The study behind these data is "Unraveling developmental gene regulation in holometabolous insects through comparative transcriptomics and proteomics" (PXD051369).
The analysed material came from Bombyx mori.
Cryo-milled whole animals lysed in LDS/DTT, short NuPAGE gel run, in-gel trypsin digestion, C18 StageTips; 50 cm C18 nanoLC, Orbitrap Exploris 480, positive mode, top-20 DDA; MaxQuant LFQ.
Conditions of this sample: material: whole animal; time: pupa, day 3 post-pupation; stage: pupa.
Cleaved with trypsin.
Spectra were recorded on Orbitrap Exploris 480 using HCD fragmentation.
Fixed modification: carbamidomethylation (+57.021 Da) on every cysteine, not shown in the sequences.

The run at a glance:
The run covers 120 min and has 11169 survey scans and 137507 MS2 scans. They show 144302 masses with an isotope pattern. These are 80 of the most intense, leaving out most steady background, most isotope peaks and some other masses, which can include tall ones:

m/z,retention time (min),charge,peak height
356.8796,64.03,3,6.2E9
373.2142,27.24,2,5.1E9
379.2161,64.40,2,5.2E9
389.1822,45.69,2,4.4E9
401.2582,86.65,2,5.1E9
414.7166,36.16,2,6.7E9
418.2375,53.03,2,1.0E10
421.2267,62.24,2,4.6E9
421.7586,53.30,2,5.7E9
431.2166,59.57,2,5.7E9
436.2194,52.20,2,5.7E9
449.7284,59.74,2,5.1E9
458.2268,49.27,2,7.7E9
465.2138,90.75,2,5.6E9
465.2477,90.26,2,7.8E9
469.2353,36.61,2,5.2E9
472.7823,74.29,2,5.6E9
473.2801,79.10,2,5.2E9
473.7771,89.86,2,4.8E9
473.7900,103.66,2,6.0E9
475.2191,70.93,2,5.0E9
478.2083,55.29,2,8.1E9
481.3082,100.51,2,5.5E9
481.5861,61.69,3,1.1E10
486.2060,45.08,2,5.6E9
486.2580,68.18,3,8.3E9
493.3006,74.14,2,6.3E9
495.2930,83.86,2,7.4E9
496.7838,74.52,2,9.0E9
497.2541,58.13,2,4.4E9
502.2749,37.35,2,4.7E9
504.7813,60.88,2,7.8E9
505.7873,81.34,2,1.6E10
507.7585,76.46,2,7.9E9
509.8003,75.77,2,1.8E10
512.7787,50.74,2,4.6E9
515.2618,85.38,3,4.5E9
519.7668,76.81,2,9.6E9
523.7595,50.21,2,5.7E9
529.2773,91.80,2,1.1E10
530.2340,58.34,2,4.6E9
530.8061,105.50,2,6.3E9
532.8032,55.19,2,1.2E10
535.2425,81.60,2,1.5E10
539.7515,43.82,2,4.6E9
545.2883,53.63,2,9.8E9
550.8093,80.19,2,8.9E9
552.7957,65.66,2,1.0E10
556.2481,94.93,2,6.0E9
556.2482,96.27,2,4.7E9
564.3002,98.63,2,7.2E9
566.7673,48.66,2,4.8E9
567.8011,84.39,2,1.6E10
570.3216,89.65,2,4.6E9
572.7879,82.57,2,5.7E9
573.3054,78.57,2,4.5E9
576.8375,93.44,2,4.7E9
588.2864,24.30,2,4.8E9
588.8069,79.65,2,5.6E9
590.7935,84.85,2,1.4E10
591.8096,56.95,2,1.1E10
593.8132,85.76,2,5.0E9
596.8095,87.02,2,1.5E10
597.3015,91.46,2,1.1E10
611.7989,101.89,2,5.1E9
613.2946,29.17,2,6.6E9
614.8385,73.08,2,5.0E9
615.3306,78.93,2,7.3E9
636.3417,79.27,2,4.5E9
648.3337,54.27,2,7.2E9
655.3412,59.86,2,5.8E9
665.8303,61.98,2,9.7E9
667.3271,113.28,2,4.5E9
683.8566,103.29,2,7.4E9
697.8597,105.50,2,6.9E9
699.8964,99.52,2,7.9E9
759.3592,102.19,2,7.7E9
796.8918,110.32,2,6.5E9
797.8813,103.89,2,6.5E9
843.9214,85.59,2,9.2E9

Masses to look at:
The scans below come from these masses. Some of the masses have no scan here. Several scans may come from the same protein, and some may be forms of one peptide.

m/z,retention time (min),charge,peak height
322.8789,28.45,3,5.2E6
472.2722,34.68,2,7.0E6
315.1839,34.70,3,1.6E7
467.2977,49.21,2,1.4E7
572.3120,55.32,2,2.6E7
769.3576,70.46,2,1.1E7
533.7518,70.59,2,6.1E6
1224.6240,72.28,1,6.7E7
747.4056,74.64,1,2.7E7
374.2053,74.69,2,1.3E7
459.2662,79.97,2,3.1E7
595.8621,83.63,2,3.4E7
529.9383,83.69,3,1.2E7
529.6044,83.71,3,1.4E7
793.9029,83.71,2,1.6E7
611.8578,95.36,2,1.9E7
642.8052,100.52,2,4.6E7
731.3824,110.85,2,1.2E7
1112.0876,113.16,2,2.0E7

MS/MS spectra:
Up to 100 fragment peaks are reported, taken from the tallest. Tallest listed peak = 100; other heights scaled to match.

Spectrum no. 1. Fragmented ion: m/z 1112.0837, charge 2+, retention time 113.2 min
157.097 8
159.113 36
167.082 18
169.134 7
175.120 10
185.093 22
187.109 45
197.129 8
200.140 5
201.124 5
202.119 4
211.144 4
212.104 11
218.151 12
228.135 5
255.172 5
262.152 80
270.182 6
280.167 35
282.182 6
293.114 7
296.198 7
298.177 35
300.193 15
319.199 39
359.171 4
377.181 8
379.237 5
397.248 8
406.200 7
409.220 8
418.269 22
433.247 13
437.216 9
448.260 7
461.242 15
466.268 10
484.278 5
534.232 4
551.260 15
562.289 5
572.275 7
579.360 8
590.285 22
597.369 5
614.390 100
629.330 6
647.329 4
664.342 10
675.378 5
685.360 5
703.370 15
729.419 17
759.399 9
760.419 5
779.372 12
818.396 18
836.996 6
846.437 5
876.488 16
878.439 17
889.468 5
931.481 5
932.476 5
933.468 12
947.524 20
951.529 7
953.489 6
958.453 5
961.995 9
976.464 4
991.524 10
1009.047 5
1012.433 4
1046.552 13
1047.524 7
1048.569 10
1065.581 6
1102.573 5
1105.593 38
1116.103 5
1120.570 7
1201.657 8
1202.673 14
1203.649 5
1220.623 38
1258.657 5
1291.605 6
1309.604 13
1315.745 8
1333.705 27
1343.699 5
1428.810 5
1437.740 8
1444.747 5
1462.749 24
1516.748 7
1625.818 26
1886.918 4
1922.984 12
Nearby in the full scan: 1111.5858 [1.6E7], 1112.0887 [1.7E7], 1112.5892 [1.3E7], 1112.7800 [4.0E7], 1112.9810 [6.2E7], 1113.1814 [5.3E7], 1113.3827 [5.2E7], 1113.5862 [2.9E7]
Fragment matches: 218.151 -> y2+ +AK | 319.199 -> y3+ +T | 418.269 -> y4+ +V | 614.390 -> y6+ +PV | 729.419 -> y7+ +D | 876.488 -> y8+ +F | 947.524 -> y9+ +A | 1048.569 -> y10+ +T | 1105.593 -> y11+ +G | 1220.623 -> y12+ +D | 1333.705 -> y13+ +L | 1462.749 -> y14+ +E | 1625.818 -> y15+ +Y | 1922.984 -> y18+ +PSL | 961.995 -> y18++ | 187.109 -> b2+ +SV | 300.193 -> b3+ +L | 397.248 -> b4+ +P | 484.278 -> b5+ +S | 597.369 -> b6+ +L | 889.468 -> b8+ +YE | 200.140 -> y2-H2O+ | 201.124 -> y2-NH3+ | 1444.747 -> y14-H2O+ | 953.489 -> y18-NH3++ | 282.182 -> b3-H2O+ | 379.237 -> b4-H2O+ | 466.268 -> b5-H2O+ | 159.113 -> a2+ | 1102.573 -> precursor-H2O++ | 157.097 -> int PS-CO | 167.082 -> int PS-H2O | 169.134 -> int PV-CO | 185.093 -> int PS | 197.129 -> int PV | 211.144 -> int LP | 280.167 -> int LPS-H2O | 293.114 -> int YE | 296.198 -> int PVV | 298.177 -> int LPS | 377.181 -> int GTAF | 406.200 -> int LYE | 461.242 -> int PSLY | 590.285 -> int PSLYE | 703.370 -> int PSLYEL
Peptide call: SVLPSLYELDGTAFDPVVTAK at M+1
P(correct): 99%
From: Adenosine deaminase (ADGF, A7BEX8)

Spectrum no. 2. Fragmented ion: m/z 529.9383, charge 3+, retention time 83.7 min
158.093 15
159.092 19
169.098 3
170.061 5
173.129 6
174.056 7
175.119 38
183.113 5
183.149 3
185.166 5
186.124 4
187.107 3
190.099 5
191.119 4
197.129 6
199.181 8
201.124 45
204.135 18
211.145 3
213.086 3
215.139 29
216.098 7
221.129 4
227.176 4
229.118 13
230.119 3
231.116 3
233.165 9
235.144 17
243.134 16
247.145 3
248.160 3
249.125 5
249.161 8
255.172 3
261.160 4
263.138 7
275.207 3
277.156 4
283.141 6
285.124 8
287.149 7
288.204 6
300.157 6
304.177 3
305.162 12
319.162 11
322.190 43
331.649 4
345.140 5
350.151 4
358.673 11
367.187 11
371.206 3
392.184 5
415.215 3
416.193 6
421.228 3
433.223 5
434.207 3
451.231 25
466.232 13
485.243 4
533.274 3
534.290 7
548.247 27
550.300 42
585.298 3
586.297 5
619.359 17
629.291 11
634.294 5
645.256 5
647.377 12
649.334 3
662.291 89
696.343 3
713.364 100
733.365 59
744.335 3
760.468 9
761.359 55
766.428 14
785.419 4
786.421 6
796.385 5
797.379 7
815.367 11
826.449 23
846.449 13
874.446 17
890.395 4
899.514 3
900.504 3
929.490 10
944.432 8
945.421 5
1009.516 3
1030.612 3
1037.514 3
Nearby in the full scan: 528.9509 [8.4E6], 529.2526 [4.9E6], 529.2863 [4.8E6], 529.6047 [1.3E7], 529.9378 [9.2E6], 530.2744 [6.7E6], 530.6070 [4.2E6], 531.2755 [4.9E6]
Fragment matches: 175.119 -> y1+ +R | 322.190 -> y2+ +F | 451.231 -> y3+ +E | 550.300 -> y4+ +V | 713.364 -> y5+ +Y | 826.449 -> y6+ +L | 304.177 -> b2+ +FR | 433.223 -> b3+ +E | 548.247 -> b4+ +D | 662.291 -> b5+ +N | 331.649 -> b5++ | 761.359 -> b6+ +V | 874.446 -> b7+ +L | 1037.514 -> b8+ +Y | 158.093 -> y1-NH3+ | 305.162 -> y2-NH3+ | 434.207 -> y3-NH3+ | 533.274 -> y4-NH3+ | 696.343 -> y5-NH3+ | 287.149 -> b2-NH3+ | 416.193 -> b3-NH3+ | 744.335 -> b6-NH3+ | 634.294 -> a5+ | 733.365 -> a6+ | 846.449 -> a7+ | 1009.516 -> a8+ | 201.124 -> int VE-CO | 229.118 -> int VE | 235.144 -> int YV-CO | 249.161 -> int LY-CO | 263.138 -> int YV | 277.156 -> int LY | 392.184 -> int YVE
Peptide call: FREDNVLYVEFR at M+1
P(correct): 99%
From: Adenosine deaminase (ADGF, A7BEX8)

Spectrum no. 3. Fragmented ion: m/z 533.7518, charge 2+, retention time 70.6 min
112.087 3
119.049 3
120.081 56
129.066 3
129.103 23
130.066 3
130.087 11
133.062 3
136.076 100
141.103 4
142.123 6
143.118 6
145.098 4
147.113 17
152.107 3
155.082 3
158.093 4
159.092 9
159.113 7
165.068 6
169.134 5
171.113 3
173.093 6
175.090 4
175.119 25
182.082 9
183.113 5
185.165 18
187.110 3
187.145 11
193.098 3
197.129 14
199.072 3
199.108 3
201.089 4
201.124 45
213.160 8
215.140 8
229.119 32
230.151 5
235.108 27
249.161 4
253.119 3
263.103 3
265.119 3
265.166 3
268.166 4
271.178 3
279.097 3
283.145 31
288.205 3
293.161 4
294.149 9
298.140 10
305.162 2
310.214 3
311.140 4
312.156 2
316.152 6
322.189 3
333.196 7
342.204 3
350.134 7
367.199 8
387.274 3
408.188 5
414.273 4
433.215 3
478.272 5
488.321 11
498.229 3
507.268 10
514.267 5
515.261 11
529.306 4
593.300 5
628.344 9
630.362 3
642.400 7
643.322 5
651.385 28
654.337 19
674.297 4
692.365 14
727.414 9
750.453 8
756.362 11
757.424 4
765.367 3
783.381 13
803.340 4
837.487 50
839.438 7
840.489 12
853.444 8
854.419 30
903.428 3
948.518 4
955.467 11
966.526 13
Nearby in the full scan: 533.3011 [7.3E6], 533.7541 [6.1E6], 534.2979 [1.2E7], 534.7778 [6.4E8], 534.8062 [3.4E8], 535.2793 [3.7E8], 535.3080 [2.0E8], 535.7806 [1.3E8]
Fragment matches: 147.113 -> y1+ +K | 294.149 -> y2+ +M(ox) | 478.272 -> y4+ +AL | 593.300 -> y5+ +D | 756.362 -> y6+ +Y | 903.428 -> y7+ +F | 311.140 -> b2+ +YF | 129.103 -> y1-H2O+ | 130.087 -> y1-NH3+ | 230.151 -> y2-CH4SO+ | 414.273 -> y4-CH4SO+ | 692.365 -> y6-CH4SO+ | 283.145 -> a2+ | 350.134 -> int YDA | 120.081 -> imm(F) | 136.076 -> imm(Y)
Peptide call: YFYDALM(ox)K
P(correct): 99%
From: Adenosine deaminase (ADGF, A7BEX8)
Probably co-isolated: VESVYTVLR, charge 2, m/z 533.30; its peaks: 175.119 -> y1+ | 229.119 -> b2+ | 288.205 -> y2+ | 316.152 -> b3+ | 387.274 -> y3+ | 488.321 -> y4+ | 651.385 -> y5+ | 750.453 -> y6+ | 837.487 -> y7+ | 966.526 -> y8+

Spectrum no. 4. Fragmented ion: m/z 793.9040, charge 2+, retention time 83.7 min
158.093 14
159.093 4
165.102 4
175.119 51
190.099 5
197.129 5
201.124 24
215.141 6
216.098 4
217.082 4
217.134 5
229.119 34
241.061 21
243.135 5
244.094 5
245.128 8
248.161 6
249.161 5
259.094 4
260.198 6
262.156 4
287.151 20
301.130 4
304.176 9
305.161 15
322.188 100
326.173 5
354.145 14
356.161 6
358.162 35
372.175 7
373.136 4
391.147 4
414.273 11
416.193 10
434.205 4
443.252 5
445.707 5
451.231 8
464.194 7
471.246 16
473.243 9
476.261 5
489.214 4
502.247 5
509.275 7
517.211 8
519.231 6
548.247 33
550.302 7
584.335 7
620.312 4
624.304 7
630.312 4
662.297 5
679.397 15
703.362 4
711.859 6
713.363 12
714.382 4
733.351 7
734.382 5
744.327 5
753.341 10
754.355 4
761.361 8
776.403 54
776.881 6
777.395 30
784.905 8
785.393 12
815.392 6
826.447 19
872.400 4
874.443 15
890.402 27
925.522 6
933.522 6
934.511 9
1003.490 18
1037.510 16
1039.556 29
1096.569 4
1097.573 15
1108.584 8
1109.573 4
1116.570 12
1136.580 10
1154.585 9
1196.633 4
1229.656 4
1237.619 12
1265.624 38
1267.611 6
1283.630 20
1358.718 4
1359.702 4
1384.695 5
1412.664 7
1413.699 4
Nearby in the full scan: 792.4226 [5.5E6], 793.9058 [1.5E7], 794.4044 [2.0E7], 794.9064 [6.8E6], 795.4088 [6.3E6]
Fragment matches: 175.119 -> y1+ +R | 322.188 -> y2+ +F | 451.231 -> y3+ +E | 550.302 -> y4+ +V | 713.363 -> y5+ +Y | 826.447 -> y6+ +L | 925.522 -> y7+ +V | 1039.556 -> y8+ +N | 1154.585 -> y9+ +D | 1283.630 -> y10+ +E | 304.176 -> b2+ +FR | 548.247 -> b4+ +ED | 662.297 -> b5+ +N | 761.361 -> b6+ +V | 874.443 -> b7+ +L | 1037.510 -> b8+ +Y | 1136.580 -> b9+ +V | 1265.624 -> b10+ +E | 158.093 -> y1-NH3+ | 305.161 -> y2-NH3+ | 434.205 -> y3-NH3+ | 711.859 -> y11-NH3++ | 287.151 -> b2-NH3+ | 416.193 -> b3-NH3+ | 744.327 -> b6-NH3+ | 372.175 -> b6-H2O++ | 624.304 -> b10-H2O++ | 1108.584 -> a9+ | 1237.619 -> a10+ | 784.905 -> precursor-H2O++ | 785.393 -> precursor-NH3++ | 201.124 -> int VE-CO | 229.119 -> int VE
Peptide call: FREDNVLYVEFR
P(correct): 99%
From: Adenosine deaminase (ADGF, A7BEX8)

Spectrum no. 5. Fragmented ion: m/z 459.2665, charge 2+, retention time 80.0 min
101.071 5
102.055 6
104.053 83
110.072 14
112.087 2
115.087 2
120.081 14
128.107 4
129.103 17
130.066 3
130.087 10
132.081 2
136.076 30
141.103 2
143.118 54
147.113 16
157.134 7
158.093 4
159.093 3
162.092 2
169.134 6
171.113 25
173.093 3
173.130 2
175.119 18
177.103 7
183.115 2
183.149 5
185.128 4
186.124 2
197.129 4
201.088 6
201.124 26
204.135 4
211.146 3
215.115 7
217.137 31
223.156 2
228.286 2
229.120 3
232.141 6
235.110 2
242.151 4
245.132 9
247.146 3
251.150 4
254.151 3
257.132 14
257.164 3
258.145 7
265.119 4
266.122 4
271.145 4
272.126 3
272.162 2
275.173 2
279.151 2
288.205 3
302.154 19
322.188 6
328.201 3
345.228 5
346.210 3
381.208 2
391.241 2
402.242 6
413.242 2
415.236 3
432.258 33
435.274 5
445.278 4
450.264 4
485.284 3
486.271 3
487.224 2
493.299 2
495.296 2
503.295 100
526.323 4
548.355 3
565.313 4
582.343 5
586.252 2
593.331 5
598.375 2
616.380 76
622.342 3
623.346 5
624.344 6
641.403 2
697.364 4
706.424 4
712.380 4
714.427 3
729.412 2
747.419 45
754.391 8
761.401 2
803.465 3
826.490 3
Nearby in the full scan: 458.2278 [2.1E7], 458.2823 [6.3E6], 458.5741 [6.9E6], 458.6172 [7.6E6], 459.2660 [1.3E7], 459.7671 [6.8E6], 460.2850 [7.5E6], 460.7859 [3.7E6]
Fragment matches: 175.119 -> y1+ +R | 232.141 -> y2+ +G | 345.228 -> y3+ +L | 432.258 -> y4+ +S | 503.295 -> y5+ +A | 616.380 -> y6+ +L | 747.419 -> y7+ +M | 171.113 -> b2+ +GL | 302.154 -> b3+ +M | 415.236 -> b4+ +L | 486.271 -> b5+ +A | 158.093 -> y1-NH3+ | 215.115 -> y2-NH3+ | 328.201 -> y3-NH3+ | 485.284 -> y5-H2O+ | 598.375 -> y6-H2O+ | 729.412 -> y7-H2O+ | 143.118 -> a2+ | 450.264 -> precursor-H2O++ | 157.134 -> int LA-CO | 173.130 -> int SL-CO | 183.115 -> int SL-H2O | 185.128 -> int LA | 201.124 -> int SL | 217.137 -> int LM-CO | 245.132 -> int LM | 254.151 -> int LAS-H2O | 258.145 -> int SLG | 272.162 -> int LAS | 104.053 -> imm(M) | 112.087 -> imm(R-NH3)
Peptide call: GLMLASLGR
P(correct): 99%
From: RING-type E3 ubiquitin transferase (A0A8R2QTZ9)

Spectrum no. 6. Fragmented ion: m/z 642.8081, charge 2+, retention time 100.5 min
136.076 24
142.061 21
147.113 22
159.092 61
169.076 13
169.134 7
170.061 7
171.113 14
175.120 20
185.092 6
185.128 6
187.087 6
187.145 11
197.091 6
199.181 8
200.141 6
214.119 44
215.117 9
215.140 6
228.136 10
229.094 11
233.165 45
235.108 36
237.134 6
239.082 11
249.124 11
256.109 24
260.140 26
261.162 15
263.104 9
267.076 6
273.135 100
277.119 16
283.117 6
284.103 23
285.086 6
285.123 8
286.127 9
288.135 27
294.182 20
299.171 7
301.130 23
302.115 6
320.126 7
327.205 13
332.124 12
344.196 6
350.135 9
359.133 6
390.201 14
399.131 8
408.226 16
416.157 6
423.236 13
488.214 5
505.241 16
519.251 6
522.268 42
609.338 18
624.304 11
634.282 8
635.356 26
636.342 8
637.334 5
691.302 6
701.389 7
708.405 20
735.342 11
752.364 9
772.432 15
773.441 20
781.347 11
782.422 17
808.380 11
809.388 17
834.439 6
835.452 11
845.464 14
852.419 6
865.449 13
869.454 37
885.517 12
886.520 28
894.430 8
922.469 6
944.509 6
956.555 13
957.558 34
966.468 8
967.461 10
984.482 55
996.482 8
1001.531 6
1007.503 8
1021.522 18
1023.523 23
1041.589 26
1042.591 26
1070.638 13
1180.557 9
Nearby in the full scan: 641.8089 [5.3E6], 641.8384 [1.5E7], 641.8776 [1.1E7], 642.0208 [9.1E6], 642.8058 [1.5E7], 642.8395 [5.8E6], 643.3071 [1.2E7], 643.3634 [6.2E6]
Fragment matches: 147.113 -> y1+ +K | 294.182 -> y2+ +F | 408.226 -> y3+ +N | 522.268 -> y4+ +N | 635.356 -> y5+ +I | 782.422 -> y6+ +F | 869.454 -> y7+ +S | 984.482 -> y8+ +D | 301.130 -> b2+ +NW | 416.157 -> b3+ +D | 505.241 -> y4-NH3+ | 966.468 -> y8-H2O+ | 967.461 -> y8-NH3+ | 283.117 -> b2-H2O+ | 284.103 -> b2-NH3+ | 399.131 -> b3-NH3+ | 273.135 -> a2+ | 332.124 -> int DSF-H2O | 350.135 -> int DSF | 159.092 -> imm(W)
Peptide call: NWDSFINNFK
P(correct): 99%
From: Adenosine deaminase (ADGF, A7BEX8)
Probably co-isolated: VNIALAENLLGR, charge 2, m/z 641.88; its peaks: 175.120 -> y1+ | 214.119 -> b2+ | 327.205 -> b3+ | 772.432 -> y7+ | 885.517 -> y8+ | 956.555 -> y9+

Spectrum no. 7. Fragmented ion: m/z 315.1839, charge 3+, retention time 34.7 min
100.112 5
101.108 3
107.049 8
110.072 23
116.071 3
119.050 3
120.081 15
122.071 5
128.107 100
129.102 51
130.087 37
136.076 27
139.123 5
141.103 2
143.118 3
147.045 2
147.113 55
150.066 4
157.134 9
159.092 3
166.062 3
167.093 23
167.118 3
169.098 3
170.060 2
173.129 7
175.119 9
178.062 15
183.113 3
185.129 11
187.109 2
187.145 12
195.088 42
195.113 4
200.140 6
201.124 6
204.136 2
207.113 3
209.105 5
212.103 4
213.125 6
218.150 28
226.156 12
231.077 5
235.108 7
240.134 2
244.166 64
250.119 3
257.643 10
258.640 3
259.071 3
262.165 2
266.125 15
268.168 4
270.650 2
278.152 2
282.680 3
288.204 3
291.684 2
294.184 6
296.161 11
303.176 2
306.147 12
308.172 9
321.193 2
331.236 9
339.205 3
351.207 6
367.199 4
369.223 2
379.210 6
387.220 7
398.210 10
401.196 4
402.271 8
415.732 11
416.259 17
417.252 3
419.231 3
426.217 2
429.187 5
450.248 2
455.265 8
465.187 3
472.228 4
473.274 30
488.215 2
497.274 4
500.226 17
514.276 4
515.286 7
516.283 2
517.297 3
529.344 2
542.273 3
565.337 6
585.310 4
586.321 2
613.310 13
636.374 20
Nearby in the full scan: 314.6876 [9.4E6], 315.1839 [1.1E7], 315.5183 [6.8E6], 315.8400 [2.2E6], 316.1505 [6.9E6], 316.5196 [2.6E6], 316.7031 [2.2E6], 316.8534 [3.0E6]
Fragment matches: 147.113 -> y1+ +K | 218.150 -> y2+ +A | 331.236 -> y3+ +L | 402.271 -> y4+ +A | 565.337 -> y5+ +Y | 636.374 -> y6+ +A | 387.220 -> y7++ +H | 415.732 -> y8++ +G | 308.172 -> b3+ +IGH | 379.210 -> b4+ +A | 542.273 -> b5+ +Y | 613.310 -> b6+ +A | 129.102 -> y1-H2O+ | 130.087 -> y1-NH3+ | 200.140 -> y2-H2O+ | 201.124 -> y2-NH3+ | 143.118 -> a2+ | 514.276 -> a5+ | 266.125 -> int GHA | 306.147 -> int AYA | 419.231 -> int AYAL | 429.187 -> int GHAY | 101.108 -> imm(K) | 110.072 -> imm(H) | 136.076 -> imm(Y)
Peptide call: IGHAYALAK
P(correct): 99%
From: Adenosine deaminase (ADGF, A7BEX8)

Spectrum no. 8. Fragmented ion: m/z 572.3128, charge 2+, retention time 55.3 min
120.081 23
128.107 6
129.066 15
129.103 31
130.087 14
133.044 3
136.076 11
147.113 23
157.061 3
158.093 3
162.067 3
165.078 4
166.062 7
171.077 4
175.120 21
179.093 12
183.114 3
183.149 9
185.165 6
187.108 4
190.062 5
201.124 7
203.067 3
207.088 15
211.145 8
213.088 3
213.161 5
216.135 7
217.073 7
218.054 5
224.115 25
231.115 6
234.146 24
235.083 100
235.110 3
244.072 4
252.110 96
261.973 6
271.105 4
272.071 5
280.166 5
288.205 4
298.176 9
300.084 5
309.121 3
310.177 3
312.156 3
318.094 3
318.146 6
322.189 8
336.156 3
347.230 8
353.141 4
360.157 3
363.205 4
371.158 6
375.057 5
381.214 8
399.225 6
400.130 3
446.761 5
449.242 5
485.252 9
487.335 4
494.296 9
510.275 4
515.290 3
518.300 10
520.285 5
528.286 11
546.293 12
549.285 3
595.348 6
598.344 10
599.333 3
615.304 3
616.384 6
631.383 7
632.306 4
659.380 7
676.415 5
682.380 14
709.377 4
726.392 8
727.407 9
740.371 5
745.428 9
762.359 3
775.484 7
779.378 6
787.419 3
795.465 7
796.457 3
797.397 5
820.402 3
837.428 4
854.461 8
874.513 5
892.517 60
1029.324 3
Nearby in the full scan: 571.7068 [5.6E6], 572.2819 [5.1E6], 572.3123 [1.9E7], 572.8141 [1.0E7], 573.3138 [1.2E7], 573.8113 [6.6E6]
Fragment matches: 147.113 -> y1+ +K | 234.146 -> y2+ +S | 347.230 -> y3+ +L | 494.296 -> y4+ +F | 595.348 -> y5+ +T | 298.176 -> y5++ | 682.380 -> y6+ +S | 795.465 -> y7+ +L | 892.517 -> y8+ +P | 446.761 -> y8++ | 515.290 -> y9++ +H | 252.110 -> b2+ +NH | 549.285 -> b5+ +PLS | 797.397 -> b7+ +TF | 129.103 -> y1-H2O+ | 130.087 -> y1-NH3+ | 216.135 -> y2-H2O+ | 874.513 -> y8-H2O+ | 235.083 -> b2-NH3+ | 779.378 -> b7-H2O+ | 224.115 -> a2+ | 183.114 -> int LS-H2O | 183.149 -> int PL-CO | 201.124 -> int LS | 211.145 -> int PL | 318.146 -> int STF-H2O | 336.156 -> int STF | 399.225 -> int PLST | 449.242 -> int LSTF | 546.293 -> int PLSTF | 659.380 -> int PLSTFL | 120.081 -> imm(F)
Peptide call: NHPLSTFLSK
P(correct): 99%
From: Adenosine deaminase (ADGF, A7BEX8)

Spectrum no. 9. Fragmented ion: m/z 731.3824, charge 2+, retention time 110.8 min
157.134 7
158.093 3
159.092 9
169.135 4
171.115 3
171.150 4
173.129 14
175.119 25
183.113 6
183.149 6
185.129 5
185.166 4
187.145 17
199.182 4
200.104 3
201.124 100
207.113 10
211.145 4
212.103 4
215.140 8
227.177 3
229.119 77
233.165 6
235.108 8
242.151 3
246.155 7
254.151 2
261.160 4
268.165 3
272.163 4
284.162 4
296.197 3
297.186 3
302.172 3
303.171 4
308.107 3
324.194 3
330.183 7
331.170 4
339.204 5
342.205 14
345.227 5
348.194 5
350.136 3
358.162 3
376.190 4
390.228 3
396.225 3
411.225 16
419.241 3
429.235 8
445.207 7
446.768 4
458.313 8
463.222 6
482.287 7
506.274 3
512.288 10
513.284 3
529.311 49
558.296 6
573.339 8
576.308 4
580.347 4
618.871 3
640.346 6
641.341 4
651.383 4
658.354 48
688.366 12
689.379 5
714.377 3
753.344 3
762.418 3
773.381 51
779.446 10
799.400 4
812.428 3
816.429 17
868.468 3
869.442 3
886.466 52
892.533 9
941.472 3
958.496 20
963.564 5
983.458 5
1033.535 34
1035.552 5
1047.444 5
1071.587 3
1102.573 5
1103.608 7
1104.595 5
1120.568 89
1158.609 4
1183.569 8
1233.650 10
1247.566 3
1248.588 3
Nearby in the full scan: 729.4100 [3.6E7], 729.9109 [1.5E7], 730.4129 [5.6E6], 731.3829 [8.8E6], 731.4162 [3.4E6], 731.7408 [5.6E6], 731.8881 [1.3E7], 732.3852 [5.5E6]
Fragment matches: 175.119 -> y1+ +R | 345.227 -> y3+ +GI | 529.311 -> y5+ +PS | 658.354 -> y6+ +E | 773.381 -> y7+ +D | 886.466 -> y8+ +L | 1033.535 -> y9+ +F | 1120.568 -> y10+ +S | 1233.650 -> y11+ +I | 229.119 -> b2+ +DL | 342.205 -> b3+ +I | 429.235 -> b4+ +S | 576.308 -> b5+ +F | 158.093 -> y1-NH3+ | 512.288 -> y5-NH3+ | 640.346 -> y6-H2O+ | 869.442 -> y8-NH3+ | 324.194 -> b3-H2O+ | 411.225 -> b4-H2O+ | 558.296 -> b5-H2O+ | 201.124 -> a2+ | 171.115 -> int GI | 199.182 -> int LI-CO | 207.113 -> int SF-CO | 227.177 -> int LI | 233.165 -> int FL-CO | 235.108 -> int SF | 261.160 -> int FL | 330.183 -> int ISF-H2O | 348.194 -> int ISF | 358.162 -> int LDE | 376.190 -> int FLD | 463.222 -> int SFLD
Peptide call: DLISFLDEPSGIR
P(correct): 99%
From: RING-type E3 ubiquitin transferase (A0A8R2QTZ9)
Probably co-isolated: ALGPLQAQLAASLAAQDDLVAR, charge 3, m/z 731.41; its peaks: 185.129 -> b2+ | 242.151 -> b3+ | 246.155 -> y2+ | 339.204 -> b4+ | 458.313 -> y4+ | 573.339 -> y5+ | 580.347 -> b6+ | 651.383 -> b7+ | 688.366 -> y6+ | 779.446 -> b8+ | 816.429 -> y7+ | 892.533 -> b9+ | 958.496 -> y9+ | 963.564 -> b10+ | 1071.587 -> y10+ | 1158.609 -> y11+

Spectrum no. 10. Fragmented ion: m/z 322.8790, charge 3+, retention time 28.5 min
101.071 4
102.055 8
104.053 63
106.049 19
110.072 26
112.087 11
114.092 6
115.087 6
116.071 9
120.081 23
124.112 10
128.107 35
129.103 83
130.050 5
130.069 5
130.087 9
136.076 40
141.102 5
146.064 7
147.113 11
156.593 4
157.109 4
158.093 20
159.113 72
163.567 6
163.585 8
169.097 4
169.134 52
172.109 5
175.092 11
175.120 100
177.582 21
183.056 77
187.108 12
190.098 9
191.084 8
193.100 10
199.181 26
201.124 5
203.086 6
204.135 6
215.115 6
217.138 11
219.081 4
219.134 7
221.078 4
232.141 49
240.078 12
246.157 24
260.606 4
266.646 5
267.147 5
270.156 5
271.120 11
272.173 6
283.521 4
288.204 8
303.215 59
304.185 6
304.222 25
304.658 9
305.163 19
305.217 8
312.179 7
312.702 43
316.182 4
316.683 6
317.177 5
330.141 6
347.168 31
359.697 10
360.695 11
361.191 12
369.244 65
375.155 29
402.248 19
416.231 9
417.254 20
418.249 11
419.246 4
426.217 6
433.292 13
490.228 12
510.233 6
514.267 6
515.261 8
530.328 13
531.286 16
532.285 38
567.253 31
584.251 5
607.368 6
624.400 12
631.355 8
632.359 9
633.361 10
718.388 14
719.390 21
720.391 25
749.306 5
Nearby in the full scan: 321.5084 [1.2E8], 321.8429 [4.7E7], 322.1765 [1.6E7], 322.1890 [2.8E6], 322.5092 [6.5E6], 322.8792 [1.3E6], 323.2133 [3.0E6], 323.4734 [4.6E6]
Fragment matches: 175.120 -> y1+ +R | 272.173 -> y2+ +P | 624.400 -> y5+ +PVR | 312.702 -> y5++ | 369.244 -> y6++ +L | 433.292 -> y7++ +K | 157.109 -> y1-H2O+ | 158.093 -> y1-NH3+ | 607.368 -> y5-NH3+ | 304.185 -> y5-NH3++ | 112.087 -> imm(R-NH3)
Peptide call: TKLPVRPR
P(correct): 80%
From: RING-type E3 ubiquitin transferase (A0A8R2QTZ9), if the peptide is right

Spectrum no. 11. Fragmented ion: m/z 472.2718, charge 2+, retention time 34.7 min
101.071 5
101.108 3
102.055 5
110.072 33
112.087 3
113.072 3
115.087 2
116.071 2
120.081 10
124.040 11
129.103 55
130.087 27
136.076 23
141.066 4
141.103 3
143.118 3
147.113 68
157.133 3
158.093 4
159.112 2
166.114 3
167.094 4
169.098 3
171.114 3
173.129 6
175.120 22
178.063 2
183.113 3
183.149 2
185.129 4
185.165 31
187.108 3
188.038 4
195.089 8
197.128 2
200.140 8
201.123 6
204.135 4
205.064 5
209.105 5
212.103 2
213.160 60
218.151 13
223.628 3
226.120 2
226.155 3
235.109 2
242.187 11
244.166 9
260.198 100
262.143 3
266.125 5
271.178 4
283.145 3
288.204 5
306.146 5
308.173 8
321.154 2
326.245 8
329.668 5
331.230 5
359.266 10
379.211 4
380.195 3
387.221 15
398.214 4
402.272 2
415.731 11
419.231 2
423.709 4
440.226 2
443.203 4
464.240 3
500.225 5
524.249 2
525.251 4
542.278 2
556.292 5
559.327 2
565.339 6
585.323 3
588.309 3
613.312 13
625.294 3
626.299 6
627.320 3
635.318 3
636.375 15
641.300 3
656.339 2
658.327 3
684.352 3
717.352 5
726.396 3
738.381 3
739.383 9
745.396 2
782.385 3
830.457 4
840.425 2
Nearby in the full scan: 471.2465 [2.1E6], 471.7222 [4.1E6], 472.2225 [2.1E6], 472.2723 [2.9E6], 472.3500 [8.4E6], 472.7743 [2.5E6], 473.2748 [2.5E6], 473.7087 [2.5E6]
The same neutral mass as scan 7, at another charge and at about the same time. Recurring here: that scan's b6+, y1+, y2+, y4+, y5+, y6+, y7++ and y8++.
Fragment matches: 147.113 -> y1+ +K | 218.151 -> y2+ +A | 402.272 -> y4+ +AL | 565.339 -> y5+ +Y | 636.375 -> y6+ +A | 387.221 -> y7++ +H | 830.457 -> y8+ +G | 415.731 -> y8++ | 171.114 -> b2+ +IG | 308.173 -> b3+ +H | 379.211 -> b4+ +A | 542.278 -> b5+ +Y | 613.312 -> b6+ +A | 726.396 -> b7+ +L | 129.103 -> y1-H2O+ | 130.087 -> y1-NH3+ | 200.140 -> y2-H2O+ | 201.123 -> y2-NH3+ | 143.118 -> a2+ | 266.125 -> int GHA | 306.146 -> int AYA | 419.231 -> int AYAL | 443.203 -> int HAYA | 101.108 -> imm(K) | 110.072 -> imm(H) | 136.076 -> imm(Y)
Peptide call: IGHAYALAK
P(correct): 99%
From: Adenosine deaminase (ADGF, A7BEX8)

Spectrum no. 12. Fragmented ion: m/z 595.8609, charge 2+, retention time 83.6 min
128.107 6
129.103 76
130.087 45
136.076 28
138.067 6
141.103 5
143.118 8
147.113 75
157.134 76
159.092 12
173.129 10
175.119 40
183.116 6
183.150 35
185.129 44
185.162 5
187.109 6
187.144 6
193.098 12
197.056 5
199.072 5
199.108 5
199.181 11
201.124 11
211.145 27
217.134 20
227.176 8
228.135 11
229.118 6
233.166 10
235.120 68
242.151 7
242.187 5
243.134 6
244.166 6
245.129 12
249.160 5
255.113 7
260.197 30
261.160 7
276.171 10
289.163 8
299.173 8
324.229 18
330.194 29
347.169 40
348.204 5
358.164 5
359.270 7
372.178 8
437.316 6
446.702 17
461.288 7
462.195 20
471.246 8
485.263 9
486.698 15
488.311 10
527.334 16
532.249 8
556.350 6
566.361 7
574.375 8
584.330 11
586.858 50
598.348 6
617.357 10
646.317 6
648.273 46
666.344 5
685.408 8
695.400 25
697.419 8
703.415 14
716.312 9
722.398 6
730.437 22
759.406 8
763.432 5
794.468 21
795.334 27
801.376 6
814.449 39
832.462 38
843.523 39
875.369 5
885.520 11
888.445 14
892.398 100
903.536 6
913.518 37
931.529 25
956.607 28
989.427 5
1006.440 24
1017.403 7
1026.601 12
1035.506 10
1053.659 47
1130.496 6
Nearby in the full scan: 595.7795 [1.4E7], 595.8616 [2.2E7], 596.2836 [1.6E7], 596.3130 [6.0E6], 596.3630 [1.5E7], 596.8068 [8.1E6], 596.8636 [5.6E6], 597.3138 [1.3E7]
Fragment matches: 147.113 -> y1+ +K | 260.197 -> y2+ +I | 359.270 -> y3+ +V | 488.311 -> y4+ +E | 617.357 -> y5+ +E | 730.437 -> y6+ +L | 843.523 -> y7+ +L | 956.607 -> y8+ +L | 1053.659 -> y9+ +P | 527.334 -> y9++ | 235.120 -> b2+ +HP | 348.204 -> b3+ +L | 461.288 -> b4+ +L | 574.375 -> b5+ +L | 703.415 -> b6+ +E | 832.462 -> b7+ +E | 931.529 -> b8+ +V | 129.103 -> y1-H2O+ | 130.087 -> y1-NH3+ | 242.187 -> y2-H2O+ | 330.194 -> b3-H2O+ | 685.408 -> b6-H2O+ | 814.449 -> b7-H2O+ | 913.518 -> b8-H2O+ | 1026.601 -> b9-H2O+ | 903.536 -> a8+ | 586.858 -> precursor-H2O++ | 324.229 -> int PLL | 358.164 -> int EEV | 372.178 -> int LEE | 437.316 -> int PLLL | 471.246 -> int LEEV | 485.263 -> int LLEE | 566.361 -> int PLLLE | 695.400 -> int PLLLEE
Peptide call: HPLLLEEVIK
P(correct): 99%
From: Adenosine deaminase (ADGF, A7BEX8)

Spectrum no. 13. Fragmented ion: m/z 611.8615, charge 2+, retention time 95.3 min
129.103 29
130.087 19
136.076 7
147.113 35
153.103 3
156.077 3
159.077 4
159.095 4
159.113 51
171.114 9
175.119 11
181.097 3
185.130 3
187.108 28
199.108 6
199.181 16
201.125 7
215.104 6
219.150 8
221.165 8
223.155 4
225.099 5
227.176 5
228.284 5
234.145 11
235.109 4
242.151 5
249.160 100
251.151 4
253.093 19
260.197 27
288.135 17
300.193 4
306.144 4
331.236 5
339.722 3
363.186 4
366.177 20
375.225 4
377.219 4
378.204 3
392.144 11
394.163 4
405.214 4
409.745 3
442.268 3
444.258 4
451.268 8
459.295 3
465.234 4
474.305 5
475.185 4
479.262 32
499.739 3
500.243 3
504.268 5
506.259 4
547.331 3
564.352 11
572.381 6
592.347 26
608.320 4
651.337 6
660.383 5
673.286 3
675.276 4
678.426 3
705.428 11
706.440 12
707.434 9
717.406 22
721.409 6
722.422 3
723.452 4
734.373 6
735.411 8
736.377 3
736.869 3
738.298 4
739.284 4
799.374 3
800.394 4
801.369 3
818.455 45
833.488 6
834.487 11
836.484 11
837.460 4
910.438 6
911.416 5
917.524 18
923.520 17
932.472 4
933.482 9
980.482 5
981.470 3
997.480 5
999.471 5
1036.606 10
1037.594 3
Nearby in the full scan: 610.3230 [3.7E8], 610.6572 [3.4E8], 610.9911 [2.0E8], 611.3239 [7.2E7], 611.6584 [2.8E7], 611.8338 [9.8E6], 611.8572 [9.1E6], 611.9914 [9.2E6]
Fragment matches: 147.113 -> y1+ +K | 331.236 -> y3+ +IA | 459.295 -> y4+ +Q | 572.381 -> y5+ +L | 836.484 -> y7+ +TY | 923.520 -> y8+ +S | 1036.606 -> y9+ +L | 187.108 -> b2+ +SV | 300.193 -> b3+ +L | 651.337 -> b6+ +STY | 129.103 -> y1-H2O+ | 130.087 -> y1-NH3+ | 201.125 -> y2-NH3+ | 442.268 -> y4-NH3+ | 409.745 -> y7-H2O++ | 159.113 -> a2+ | 378.204 -> int TYL | 465.234 -> int LSTY | 136.076 -> imm(Y)
Peptide call: SVLSTYLQIAK
P(correct): 75%
From: Adenosine deaminase (ADGF, A7BEX8), if the peptide is right
Probably co-isolated: ASFVTGWSVIR, charge 2, m/z 611.83; its peaks: 159.077 -> b2+ | 175.119 -> y1+ | 306.144 -> b3+ | 405.214 -> b4+ | 474.305 -> y4+ | 506.259 -> b5+ | 660.383 -> y5+ | 717.406 -> y6+ | 818.455 -> y7+ | 917.524 -> y8+

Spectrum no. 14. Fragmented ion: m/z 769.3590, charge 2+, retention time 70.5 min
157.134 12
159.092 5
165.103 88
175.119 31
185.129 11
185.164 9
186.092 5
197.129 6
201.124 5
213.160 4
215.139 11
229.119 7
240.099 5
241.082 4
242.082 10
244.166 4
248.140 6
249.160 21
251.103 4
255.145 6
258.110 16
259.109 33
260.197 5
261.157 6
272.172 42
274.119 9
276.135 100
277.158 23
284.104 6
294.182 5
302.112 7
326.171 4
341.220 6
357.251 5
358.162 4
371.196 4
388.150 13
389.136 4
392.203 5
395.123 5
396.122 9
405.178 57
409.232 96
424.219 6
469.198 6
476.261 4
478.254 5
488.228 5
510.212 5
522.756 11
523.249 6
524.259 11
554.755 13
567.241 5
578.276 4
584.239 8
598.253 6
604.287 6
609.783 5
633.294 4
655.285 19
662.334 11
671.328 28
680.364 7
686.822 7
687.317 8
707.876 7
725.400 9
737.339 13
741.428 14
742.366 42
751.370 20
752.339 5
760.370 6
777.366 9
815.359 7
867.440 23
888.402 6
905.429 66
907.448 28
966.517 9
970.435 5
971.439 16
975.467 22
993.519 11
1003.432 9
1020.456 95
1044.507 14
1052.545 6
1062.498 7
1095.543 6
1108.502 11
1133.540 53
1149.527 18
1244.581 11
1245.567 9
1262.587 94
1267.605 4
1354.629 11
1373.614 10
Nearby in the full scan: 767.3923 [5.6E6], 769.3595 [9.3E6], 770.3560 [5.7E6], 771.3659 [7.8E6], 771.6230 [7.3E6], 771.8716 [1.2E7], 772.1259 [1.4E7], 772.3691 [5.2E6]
Fragment matches: 175.119 -> y1+ +R | 272.172 -> y2+ +P | 409.232 -> y3+ +H | 524.259 -> y4+ +D | 671.328 -> y5+ +F | 742.366 -> y6+ +A | 905.429 -> y7+ +Y | 1020.456 -> y8+ +D | 1133.540 -> y9+ +I | 1262.587 -> y10+ +E | 276.135 -> b2+ +FQ | 405.178 -> b3+ +E | 633.294 -> b5+ +ID | 255.145 -> y2-NH3+ | 392.203 -> y3-NH3+ | 888.402 -> y7-NH3+ | 1003.432 -> y8-NH3+ | 1244.581 -> y10-H2O+ | 1245.567 -> y10-NH3+ | 1373.614 -> y11-NH3+ | 686.822 -> y11-H2O++ | 687.317 -> y11-NH3++ | 259.109 -> b2-NH3+ | 388.150 -> b3-NH3+ | 248.140 -> a2+ | 201.124 -> int ID-CO | 229.119 -> int ID | 240.099 -> int QE-H2O | 258.110 -> int QE | 358.162 -> int EID | 371.196 -> int QEI
Peptide call: FQEIDYAFDHPR
P(correct): 99%
From: Adenosine deaminase (ADGF, A7BEX8)
Probably co-isolated: IASGDEVVLACYGGK, charge 2, m/z 769.88; its peaks: 185.129 -> b2+ | 261.157 -> y3+ | 424.219 -> y4+ | 655.285 -> y6+ | 867.440 -> y8+ | 1267.605 -> y12+ | 1354.629 -> y13+

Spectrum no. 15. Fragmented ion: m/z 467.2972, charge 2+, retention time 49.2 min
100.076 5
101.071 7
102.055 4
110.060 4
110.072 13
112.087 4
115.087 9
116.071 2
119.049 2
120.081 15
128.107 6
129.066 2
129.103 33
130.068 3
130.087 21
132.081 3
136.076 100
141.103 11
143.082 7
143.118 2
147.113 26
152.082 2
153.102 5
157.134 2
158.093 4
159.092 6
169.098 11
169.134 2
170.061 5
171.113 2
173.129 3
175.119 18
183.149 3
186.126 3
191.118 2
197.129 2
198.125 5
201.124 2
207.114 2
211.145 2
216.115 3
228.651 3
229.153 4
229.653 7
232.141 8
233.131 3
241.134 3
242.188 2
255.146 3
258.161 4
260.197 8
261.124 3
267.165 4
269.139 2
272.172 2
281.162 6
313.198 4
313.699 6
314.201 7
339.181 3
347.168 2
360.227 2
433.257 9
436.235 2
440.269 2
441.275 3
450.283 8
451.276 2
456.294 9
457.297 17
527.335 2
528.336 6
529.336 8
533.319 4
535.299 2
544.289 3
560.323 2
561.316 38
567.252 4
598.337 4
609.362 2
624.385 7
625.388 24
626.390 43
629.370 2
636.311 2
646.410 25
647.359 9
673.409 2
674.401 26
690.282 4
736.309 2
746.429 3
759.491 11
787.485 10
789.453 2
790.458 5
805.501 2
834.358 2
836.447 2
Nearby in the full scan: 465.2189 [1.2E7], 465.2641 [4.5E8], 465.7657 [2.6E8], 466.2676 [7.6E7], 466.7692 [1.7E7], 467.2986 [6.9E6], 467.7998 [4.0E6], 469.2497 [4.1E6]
Fragment matches: 147.113 -> y1+ +K | 260.197 -> y2+ +L | 433.257 -> b3+ +RLY | 561.316 -> b4+ +Q | 281.162 -> b4++ | 674.401 -> b5+ +I | 787.485 -> b6+ +L | 129.103 -> y1-H2O+ | 130.087 -> y1-NH3+ | 242.188 -> y2-H2O+ | 544.289 -> b4-NH3+ | 533.319 -> a4+ | 646.410 -> a5+ | 759.491 -> a6+ | 101.071 -> imm(Q) | 112.087 -> imm(R-NH3) | 136.076 -> imm(Y)
Peptide call: RLYQILK
P(correct): 35%
From: Adenosine deaminase (ADGF, A7BEX8), if the peptide is right

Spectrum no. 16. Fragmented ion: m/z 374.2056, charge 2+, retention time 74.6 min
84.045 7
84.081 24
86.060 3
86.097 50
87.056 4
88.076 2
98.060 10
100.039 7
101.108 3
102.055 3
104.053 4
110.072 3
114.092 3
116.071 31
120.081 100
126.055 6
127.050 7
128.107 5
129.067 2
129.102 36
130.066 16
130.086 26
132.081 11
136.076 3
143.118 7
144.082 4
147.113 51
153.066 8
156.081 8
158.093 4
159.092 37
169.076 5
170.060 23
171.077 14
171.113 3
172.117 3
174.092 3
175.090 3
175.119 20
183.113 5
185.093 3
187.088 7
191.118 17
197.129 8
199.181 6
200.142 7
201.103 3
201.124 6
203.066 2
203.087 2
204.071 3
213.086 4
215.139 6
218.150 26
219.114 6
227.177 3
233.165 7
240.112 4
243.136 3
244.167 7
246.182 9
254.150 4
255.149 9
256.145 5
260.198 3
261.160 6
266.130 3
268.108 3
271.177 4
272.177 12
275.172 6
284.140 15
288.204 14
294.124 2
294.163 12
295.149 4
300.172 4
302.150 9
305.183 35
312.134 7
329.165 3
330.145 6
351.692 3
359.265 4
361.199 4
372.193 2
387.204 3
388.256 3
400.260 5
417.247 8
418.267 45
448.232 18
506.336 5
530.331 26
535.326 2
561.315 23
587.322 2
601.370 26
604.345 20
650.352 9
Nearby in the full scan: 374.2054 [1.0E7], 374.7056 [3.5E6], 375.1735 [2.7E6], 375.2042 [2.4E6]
Fragment matches: 147.113 -> y1+ +K | 218.150 -> y2+ +A | 275.172 -> y3+ +G | 388.256 -> y4+ +I | 535.326 -> y5+ +F | 650.352 -> y6+ +D | 213.086 -> b2+ +PD | 129.102 -> y1-H2O+ | 130.086 -> y1-NH3+ | 201.124 -> y2-NH3+ | 185.093 -> a2+ | 84.081 -> imm(K-NH3) | 86.097 -> imm(L/I) | 101.108 -> imm(K) | 120.081 -> imm(F)
Peptide call: PDFIGAK
P(correct): 99%
From: Adenosine deaminase (ADGF, A7BEX8)

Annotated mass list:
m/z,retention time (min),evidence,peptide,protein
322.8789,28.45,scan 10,TKLPVRPR (uncertain),"RING-type E3 ubiquitin transferase (A0A8R2QTZ9), if the peptide is right"
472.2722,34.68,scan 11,IGHAYALAK,ADGF
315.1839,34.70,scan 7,IGHAYALAK,ADGF
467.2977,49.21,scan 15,RLYQILK (only a guess),"ADGF, if the peptide is right"
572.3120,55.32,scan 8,NHPLSTFLSK,ADGF
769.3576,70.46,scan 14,FQEIDYAFDHPR,ADGF
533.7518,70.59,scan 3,YFYDALM(ox)K,ADGF
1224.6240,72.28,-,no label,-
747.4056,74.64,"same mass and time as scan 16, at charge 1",PDFIGAK,ADGF
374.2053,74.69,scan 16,PDFIGAK,ADGF
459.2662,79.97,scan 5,GLMLASLGR,RING-type E3 ubiquitin transferase (A0A8R2QTZ9)
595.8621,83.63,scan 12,HPLLLEEVIK,ADGF
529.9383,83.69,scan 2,FREDNVLYVEFR at M+1,ADGF
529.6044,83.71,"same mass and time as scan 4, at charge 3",FREDNVLYVEFR,ADGF
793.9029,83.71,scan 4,FREDNVLYVEFR,ADGF
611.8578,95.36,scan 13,SVLSTYLQIAK (uncertain),"ADGF, if the peptide is right"
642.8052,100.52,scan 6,NWDSFINNFK,ADGF
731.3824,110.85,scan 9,DLISFLDEPSGIR,RING-type E3 ubiquitin transferase (A0A8R2QTZ9)
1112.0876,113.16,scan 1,SVLPSLYELDGTAFDPVVTAK at M+1,ADGF

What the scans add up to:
- Scans 1, 2, 3, 4, 6, 7, 8, 11, 12, 14 and 16: 9 peptides of Adenosine deaminase (ADGF, A7BEX8). These scans cover residues 62-73, 219-259, 273-279, 371-389, 412-421 and 489-498 of its 501 residues. Scans 13 and 15 may belong here too.
- Scans 5 and 9: 2 peptides of RING-type E3 ubiquitin transferase (A0A8R2QTZ9). These scans cover residues 142-154 and 306-314 of its 369 residues. Scan 10 may belong here too.